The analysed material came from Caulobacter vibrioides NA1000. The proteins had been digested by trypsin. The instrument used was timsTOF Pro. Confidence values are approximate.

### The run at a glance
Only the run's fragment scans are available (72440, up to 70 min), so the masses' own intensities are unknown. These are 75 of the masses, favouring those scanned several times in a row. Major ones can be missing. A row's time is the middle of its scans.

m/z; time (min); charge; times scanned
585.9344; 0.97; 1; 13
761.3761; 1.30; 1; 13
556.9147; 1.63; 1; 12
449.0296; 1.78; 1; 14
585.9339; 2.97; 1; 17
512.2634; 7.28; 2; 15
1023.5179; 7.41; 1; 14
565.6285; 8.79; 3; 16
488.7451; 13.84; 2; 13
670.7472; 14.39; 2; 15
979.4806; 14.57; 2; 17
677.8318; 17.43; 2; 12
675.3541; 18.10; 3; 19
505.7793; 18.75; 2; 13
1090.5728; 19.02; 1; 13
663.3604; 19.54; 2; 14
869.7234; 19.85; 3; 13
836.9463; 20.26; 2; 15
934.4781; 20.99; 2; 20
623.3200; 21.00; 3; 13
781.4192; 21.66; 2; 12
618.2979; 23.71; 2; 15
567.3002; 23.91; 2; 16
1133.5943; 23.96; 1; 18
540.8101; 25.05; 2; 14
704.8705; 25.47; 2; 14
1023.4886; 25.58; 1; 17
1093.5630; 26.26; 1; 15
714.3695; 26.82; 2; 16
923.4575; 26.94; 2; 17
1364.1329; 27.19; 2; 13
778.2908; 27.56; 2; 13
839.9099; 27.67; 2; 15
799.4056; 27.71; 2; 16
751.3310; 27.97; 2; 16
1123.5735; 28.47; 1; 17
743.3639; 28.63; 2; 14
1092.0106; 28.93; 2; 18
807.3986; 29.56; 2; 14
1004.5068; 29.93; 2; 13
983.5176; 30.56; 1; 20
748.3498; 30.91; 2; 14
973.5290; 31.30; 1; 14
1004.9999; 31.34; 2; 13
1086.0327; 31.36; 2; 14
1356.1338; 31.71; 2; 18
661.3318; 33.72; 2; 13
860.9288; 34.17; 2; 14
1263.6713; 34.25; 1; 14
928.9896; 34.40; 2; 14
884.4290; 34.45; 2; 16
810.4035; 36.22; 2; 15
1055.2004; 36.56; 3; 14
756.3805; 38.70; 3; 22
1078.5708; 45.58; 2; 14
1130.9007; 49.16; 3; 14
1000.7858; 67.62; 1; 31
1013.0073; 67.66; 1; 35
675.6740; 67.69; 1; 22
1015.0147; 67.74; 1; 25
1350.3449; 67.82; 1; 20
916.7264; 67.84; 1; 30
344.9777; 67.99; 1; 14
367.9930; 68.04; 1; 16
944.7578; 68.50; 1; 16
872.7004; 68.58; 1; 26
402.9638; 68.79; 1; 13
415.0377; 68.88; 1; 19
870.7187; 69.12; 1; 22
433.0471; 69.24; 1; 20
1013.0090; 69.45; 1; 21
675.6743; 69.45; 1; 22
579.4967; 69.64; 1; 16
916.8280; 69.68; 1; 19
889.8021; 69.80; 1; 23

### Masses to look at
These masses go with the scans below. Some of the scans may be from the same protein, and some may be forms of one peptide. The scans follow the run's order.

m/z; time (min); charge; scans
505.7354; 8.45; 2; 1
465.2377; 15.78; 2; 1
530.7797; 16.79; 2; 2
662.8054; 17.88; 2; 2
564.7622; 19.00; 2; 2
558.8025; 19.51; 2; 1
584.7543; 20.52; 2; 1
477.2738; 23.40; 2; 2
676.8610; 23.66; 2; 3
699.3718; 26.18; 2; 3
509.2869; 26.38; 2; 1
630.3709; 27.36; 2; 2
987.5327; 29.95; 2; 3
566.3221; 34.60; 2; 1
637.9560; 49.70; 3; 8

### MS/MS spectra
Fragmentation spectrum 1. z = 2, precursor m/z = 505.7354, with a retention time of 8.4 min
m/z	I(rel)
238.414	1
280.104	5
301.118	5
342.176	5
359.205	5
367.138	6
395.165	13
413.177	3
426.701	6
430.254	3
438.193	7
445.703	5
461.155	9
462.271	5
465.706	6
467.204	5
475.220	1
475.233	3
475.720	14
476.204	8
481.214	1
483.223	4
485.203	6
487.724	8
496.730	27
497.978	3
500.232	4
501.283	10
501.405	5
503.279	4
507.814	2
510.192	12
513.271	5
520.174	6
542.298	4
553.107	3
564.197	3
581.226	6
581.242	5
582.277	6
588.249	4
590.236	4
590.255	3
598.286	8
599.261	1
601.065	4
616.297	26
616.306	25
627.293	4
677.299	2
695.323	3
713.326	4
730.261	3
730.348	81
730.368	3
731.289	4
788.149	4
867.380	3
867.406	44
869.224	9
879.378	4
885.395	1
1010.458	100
First choice: [Acetyl]-THNDAAPSR (near certain, 99%)
Ions assigned: 342.176 is y3-NH3; 359.205 is y3; 367.138 is HND internal; 395.165 is b3; 496.730 is precursor-H2O++; 501.283 is y5; 510.192 is b4; 564.197 is b5-NH3; 581.226 is b5; 598.286 is y6-H2O; 616.306 is y6; 713.326 is y7-NH3; 730.348 is y7; 867.406 is y8; 1010.458 is precursor

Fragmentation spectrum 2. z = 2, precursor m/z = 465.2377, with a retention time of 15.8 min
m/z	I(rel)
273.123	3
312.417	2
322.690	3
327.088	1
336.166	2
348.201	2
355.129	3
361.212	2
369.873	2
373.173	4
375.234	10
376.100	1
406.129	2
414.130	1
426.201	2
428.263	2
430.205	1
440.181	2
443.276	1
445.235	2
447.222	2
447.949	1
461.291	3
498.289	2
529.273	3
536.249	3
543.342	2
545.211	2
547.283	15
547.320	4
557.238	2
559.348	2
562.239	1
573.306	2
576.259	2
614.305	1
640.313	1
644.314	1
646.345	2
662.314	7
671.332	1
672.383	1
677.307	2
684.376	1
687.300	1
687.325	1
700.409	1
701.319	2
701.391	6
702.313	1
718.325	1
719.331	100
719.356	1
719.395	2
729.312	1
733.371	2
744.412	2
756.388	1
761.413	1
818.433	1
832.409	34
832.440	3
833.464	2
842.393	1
First choice: PIGDGDLSR (near certain, 99%)
Ions assigned: 373.173 is GDLS internal; 375.234 is y3; 529.273 is y5-H2O; 547.283 is y5; 662.314 is y6; 701.319 is y7-H2O; 719.331 is y7; 832.409 is y8

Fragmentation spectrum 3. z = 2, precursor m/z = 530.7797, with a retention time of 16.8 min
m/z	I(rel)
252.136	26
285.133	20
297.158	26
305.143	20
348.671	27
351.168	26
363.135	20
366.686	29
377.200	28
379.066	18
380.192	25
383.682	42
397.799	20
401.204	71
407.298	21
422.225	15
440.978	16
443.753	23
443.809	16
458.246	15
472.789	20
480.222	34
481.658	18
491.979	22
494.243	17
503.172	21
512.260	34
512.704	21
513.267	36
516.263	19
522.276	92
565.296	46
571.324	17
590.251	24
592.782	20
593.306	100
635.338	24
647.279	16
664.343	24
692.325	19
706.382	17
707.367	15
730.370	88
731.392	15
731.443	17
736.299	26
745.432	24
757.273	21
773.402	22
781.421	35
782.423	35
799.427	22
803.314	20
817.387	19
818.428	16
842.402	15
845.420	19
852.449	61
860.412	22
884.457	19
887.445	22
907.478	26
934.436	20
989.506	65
First choice: AHAAELHAIGA (near certain, 99%)
Ions assigned: 297.158 is b6++; 380.192 is ELH internal; 401.204 is b8++; 480.222 is b5; 522.276 is precursor-NH3++; 593.306 is b6; 730.370 is b7; 781.421 is y8; 852.449 is y9; 989.506 is y10

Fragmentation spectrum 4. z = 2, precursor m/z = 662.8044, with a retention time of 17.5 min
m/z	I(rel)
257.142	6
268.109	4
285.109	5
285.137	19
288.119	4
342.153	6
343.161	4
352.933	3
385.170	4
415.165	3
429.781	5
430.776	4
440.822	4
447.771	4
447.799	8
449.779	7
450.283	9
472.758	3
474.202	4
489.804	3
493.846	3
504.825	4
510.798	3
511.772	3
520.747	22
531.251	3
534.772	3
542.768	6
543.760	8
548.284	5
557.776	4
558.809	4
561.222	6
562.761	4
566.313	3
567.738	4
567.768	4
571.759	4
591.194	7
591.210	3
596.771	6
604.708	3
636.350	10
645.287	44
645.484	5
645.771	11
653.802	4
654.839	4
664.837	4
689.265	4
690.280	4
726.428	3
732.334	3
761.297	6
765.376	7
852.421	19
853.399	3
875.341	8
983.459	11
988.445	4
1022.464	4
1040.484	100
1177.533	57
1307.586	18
First choice: FHGMSEADFKR (near certain, 99%)
Ions assigned: 257.142 is a2; 285.137 is b2; 288.119 is SEA internal; 342.153 is b3; 450.283 is y3; 520.747 is y9++; 548.284 is y4-NH3; 636.350 is y5; 653.802 is precursor-H2O++; 689.265 is b6; 765.376 is y6; 852.421 is y7; 875.341 is b8; 983.459 is y8; 1022.464 is y9-H2O; 1040.484 is y9; 1177.533 is y10

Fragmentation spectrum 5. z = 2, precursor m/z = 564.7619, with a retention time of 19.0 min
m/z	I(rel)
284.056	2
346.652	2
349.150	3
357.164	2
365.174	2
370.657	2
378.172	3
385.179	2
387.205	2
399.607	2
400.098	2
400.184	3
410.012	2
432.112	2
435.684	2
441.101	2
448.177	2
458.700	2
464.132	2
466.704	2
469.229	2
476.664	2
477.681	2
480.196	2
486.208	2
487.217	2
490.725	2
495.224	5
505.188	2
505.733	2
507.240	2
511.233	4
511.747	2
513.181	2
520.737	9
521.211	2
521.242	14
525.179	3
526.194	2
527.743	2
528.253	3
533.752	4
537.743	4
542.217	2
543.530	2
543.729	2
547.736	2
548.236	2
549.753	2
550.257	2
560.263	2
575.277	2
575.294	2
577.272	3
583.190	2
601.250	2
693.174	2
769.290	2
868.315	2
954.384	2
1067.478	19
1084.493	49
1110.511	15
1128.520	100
First choice: unidentified

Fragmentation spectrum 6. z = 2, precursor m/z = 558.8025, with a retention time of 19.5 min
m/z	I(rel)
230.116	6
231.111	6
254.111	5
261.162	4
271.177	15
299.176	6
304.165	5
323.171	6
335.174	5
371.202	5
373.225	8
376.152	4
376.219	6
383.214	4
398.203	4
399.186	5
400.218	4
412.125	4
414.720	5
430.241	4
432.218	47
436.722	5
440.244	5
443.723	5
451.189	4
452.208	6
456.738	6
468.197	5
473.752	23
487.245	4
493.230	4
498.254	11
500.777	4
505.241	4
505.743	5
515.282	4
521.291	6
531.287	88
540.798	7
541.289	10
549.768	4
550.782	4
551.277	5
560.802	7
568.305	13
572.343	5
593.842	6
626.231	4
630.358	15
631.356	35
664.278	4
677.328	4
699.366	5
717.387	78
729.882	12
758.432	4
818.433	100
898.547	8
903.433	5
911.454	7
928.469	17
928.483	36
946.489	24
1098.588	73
First choice: GLQTSVVGAER (near certain, 99%)
Ions assigned: 271.177 is a3; 299.176 is b3; 304.165 is y2; 400.218 is b4; 432.218 is y4; 473.752 is y9++; 487.245 is b5; 521.291 is y10-H2O++; 531.287 is y5; 568.305 is b6-H2O; 630.358 is y6; 699.366 is y7-H2O; 717.387 is y7; 818.433 is y8; 928.483 is y9-H2O; 946.489 is y9

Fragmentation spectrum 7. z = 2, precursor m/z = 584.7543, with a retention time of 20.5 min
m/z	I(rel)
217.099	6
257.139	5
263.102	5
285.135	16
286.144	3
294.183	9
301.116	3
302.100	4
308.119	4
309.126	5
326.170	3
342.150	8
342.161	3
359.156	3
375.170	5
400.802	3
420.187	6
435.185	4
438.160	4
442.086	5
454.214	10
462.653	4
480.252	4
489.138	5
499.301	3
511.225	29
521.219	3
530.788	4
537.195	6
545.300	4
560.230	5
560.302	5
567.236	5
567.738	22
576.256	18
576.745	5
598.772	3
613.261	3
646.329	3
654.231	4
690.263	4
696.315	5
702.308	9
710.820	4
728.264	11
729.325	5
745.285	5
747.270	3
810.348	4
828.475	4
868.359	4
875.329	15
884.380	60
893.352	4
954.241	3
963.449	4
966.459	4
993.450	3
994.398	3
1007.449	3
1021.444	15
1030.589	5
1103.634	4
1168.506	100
Against scan 4, the neutral mass is about 156.10 Da lighter. Recurring here: that scan's b2, b3 and b8. Shifted by that mass: scan 4's y3 to 294.183 (y2 here), y5 to 480.252 (y4 here), y7 to 696.315 (y6 here), y9 to 884.380 (y8 here), y10 to 1021.444 (y9 here).
First choice: FHGMSEADFK (near certain, 99%)
Ions assigned: 257.139 is a2; 285.135 is b2; 294.183 is y2; 342.161 is b3; 480.252 is y4; 511.225 is y9++; 560.230 is b5; 576.256 is precursor-NH3++; 696.315 is y6; 810.348 is y7-NH3; 875.329 is b8; 884.380 is y8; 1021.444 is y9; 1168.506 is precursor

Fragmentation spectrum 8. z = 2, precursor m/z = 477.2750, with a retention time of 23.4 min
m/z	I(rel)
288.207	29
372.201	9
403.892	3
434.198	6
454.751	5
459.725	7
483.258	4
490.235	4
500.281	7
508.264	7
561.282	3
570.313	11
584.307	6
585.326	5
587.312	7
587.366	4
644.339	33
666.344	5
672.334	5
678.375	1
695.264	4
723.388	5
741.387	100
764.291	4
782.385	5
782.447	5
First choice: VLPGSPDLR (near certain, 99%)
Ions assigned: 483.258 is y4-NH3; 500.281 is y4; 587.312 is y5; 644.339 is y6; 666.344 is b7; 741.387 is y7

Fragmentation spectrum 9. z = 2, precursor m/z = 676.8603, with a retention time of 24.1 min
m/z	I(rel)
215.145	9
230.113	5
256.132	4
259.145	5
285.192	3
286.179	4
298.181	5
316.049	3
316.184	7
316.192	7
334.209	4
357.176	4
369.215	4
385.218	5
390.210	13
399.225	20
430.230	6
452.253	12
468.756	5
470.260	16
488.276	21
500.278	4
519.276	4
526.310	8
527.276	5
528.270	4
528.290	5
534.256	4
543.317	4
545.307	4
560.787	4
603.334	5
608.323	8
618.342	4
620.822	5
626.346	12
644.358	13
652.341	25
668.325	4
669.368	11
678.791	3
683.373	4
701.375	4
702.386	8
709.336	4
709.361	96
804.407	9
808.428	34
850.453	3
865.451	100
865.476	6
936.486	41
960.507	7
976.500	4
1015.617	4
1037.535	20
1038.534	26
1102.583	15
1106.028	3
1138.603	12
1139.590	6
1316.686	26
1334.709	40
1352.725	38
First choice: TLTTAGVGYVQSR (near certain, 99%)
Ions assigned: 230.113 is TAG internal; 298.181 is b3-H2O; 316.184 is b3; 390.210 is y3; 399.225 is b4-H2O; 468.756 is y9++; 470.260 is b5-H2O; 488.276 is b5; 519.276 is y10++; 527.276 is b6-H2O; 560.787 is y11-H2O++; 626.346 is y12++; 644.358 is b7; 652.341 is y5; 683.373 is b8-H2O; 701.375 is b8; 709.361 is y6; 808.428 is y7; 865.451 is y8; 936.486 is y9; 1037.535 is y10; 1138.603 is y11

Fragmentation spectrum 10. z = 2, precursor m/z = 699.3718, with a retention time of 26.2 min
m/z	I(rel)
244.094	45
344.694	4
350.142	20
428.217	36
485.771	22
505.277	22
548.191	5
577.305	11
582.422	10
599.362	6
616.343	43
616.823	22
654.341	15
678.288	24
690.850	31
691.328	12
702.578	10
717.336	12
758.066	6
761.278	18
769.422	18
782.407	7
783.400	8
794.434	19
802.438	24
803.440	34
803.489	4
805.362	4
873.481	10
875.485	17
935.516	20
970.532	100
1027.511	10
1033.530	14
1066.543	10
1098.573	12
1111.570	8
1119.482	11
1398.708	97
First choice: LANEPASVGELAAR (very likely, 90%)
Ions assigned: 428.217 is b4; 485.771 is y10++; 616.343 is y6; 782.407 is b8; 802.438 is y8; 873.481 is y9; 970.532 is y10

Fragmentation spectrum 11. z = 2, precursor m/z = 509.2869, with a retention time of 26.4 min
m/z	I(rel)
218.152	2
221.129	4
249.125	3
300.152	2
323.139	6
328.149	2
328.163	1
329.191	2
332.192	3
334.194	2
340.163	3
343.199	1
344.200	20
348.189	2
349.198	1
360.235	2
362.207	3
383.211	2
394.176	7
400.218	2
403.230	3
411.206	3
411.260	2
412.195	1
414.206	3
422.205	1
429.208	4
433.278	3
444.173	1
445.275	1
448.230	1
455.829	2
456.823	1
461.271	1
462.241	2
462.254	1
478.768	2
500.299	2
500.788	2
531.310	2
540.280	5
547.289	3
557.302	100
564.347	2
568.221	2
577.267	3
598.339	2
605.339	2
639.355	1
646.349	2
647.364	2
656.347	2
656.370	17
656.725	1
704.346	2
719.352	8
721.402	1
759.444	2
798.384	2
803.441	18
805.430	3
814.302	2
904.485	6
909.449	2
First choice: LTFVPGANAK (near certain, 99%)
Ions assigned: 218.152 is y2; 332.192 is y3; 340.163 is PGAN internal; 344.200 is b3-H2O; 348.189 is TFV internal; 362.207 is b3; 403.230 is y4; 433.278 is a4; 461.271 is b4; 540.280 is y6-NH3; 557.302 is y6; 656.370 is y7; 803.441 is y8; 904.485 is y9

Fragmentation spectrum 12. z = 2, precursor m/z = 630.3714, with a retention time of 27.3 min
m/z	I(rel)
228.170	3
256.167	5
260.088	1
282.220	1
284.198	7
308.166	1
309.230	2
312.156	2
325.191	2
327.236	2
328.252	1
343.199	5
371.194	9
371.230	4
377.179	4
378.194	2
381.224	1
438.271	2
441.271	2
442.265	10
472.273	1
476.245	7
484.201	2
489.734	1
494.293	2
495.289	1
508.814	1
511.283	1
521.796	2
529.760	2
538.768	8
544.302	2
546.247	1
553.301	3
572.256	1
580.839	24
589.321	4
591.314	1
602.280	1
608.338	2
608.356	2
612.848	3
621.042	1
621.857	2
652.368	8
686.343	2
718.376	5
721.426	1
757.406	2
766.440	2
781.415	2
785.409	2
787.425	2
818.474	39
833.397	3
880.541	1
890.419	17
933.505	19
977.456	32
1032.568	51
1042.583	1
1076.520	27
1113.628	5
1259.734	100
First choice: VKVDPINIYAK (near certain, 99%)
Ions assigned: 228.170 is b2; 309.230 is b3-H2O; 312.156 is VDP internal; 327.236 is b3; 343.199 is KVD internal; 438.271 is PINI internal; 442.265 is b4; 494.293 is y4; 521.796 is b9++; 580.839 is y10++; 591.314 is y5-NH3; 608.338 is y5; 621.857 is precursor-NH3++; 721.426 is y6; 766.440 is b7; 818.474 is y7; 933.505 is y8; 1032.568 is y9; 1042.583 is b9; 1113.628 is b10; 1259.734 is precursor
Probable second peptide in the scan: ALVSGDELVDSR (2+, m/z 630.82): 284.198 is b3; 371.230 is b4; 377.179 is y3; 476.245 is y4; 833.397 is y7; 890.419 is y8; 977.456 is y9; 1076.520 is y10

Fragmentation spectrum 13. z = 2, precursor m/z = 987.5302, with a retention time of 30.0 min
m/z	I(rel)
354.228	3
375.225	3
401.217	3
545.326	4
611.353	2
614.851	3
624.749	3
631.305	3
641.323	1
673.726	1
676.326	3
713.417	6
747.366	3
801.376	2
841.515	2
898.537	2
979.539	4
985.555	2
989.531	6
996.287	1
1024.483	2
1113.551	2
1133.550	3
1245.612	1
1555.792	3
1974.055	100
First choice: AVFTEQALESGKPAAVVEK (very likely, 90%)
Ions assigned: 375.225 is y3; 401.217 is b4-H2O; 545.326 is y5; 676.326 is b6; 713.417 is y7; 747.366 is b7; 841.515 is y8; 898.537 is y9; 985.555 is y10; 1133.550 is b11; 1974.055 is precursor

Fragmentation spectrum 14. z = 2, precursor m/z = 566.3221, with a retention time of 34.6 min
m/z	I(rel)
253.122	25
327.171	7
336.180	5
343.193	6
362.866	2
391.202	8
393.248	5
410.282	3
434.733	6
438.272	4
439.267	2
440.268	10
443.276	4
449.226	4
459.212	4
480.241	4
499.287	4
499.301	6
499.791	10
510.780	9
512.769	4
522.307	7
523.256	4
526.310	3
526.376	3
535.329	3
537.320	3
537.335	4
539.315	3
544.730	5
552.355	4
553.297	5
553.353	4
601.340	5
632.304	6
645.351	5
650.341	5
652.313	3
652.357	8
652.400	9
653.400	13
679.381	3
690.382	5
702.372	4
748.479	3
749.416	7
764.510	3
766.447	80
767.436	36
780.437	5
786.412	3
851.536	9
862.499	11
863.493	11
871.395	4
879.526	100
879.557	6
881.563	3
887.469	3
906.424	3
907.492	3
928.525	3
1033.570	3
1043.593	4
Against scan 12, this peptide measures about 128.10 Da lighter. The peaks in common include that scan's b7. Moved by the same mass: that scan's y5 to 480.241 (y4 here), y7 to 690.382 (y6 here).
First choice: VKVDPINIYA (very likely, 95%)
Ions assigned: 253.122 is y2; 438.272 is PINI internal; 440.268 is b8++; 480.241 is y4; 539.315 is b5; 652.400 is b6; 690.382 is y6; 749.416 is b7-NH3; 766.447 is b7; 851.536 is a8; 862.499 is b8-NH3; 879.526 is b8

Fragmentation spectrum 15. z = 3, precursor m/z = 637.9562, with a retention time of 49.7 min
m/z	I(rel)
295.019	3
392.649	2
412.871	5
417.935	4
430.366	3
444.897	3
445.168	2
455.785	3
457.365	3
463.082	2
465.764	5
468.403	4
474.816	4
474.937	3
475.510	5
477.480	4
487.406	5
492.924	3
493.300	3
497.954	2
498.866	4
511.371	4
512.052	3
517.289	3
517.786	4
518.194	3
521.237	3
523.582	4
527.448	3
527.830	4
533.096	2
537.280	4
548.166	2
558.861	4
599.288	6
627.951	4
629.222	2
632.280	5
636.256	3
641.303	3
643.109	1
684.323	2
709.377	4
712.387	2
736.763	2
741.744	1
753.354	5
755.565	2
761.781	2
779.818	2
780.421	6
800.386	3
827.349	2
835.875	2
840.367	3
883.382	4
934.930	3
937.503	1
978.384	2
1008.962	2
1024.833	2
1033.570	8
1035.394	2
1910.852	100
First choice: no confident match

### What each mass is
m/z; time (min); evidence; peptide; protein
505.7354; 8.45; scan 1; [Acetyl]-THNDAAPSR; DUF2125 domain-containing protein (A0A0H3CBR5)
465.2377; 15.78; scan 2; PIGDGDLSR; ftsA
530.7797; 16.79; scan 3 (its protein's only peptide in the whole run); AHAAELHAIGA; Zinc metalloprotease (A0A0H3C5H5) (rests on one peptide)
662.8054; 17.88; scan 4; FHGMSEADFKR; qoxA
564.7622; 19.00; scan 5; unknown; -
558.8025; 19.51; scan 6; GLQTSVVGAER; ftsA
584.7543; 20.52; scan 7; FHGMSEADFK; qoxA
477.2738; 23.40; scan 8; VLPGSPDLR; Inner membrane protein (A0A0H3C2N3)
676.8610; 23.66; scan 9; TLTTAGVGYVQSR; ftsA
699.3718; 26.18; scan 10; LANEPASVGELAAR; Peptidase, M16 family (A0A0H3CC94)
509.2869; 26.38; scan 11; LTFVPGANAK; DUF2125 domain-containing protein (A0A0H3CBR5)
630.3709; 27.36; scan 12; VKVDPINIYAK; YnbE-like lipoprotein (A0A0H3CDP7)
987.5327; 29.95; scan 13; AVFTEQALESGKPAAVVEK; tsf
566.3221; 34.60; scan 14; VKVDPINIYA; YnbE-like lipoprotein (A0A0H3CDP7)
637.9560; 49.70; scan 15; unknown; -

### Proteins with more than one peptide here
- Scans 1 and 11: 2 peptides of DUF2125 domain-containing protein (CCNA_02304, A0A0H3CBR5). These scans cover residues 2-10 and 158-167 of its 341 residues.
- Scans 2, 6 and 9: 3 peptides of Cell division protein FtsA (ftsA, A0A0H3C9K0). These scans cover residues 50-62, 121-129 and 264-274 of its 441 residues.
- Scans 4 and 7: 2 peptides of Ubiquinol oxidase subunit 2 (qoxA, A0A0H3C994). These scans cover residues 234-244 of its 353 residues.
- Scans 12 and 14: 2 peptides of YnbE-like lipoprotein (CCNA_03666, A0A0H3CDP7). These scans cover residues 27-37 of its 61 residues.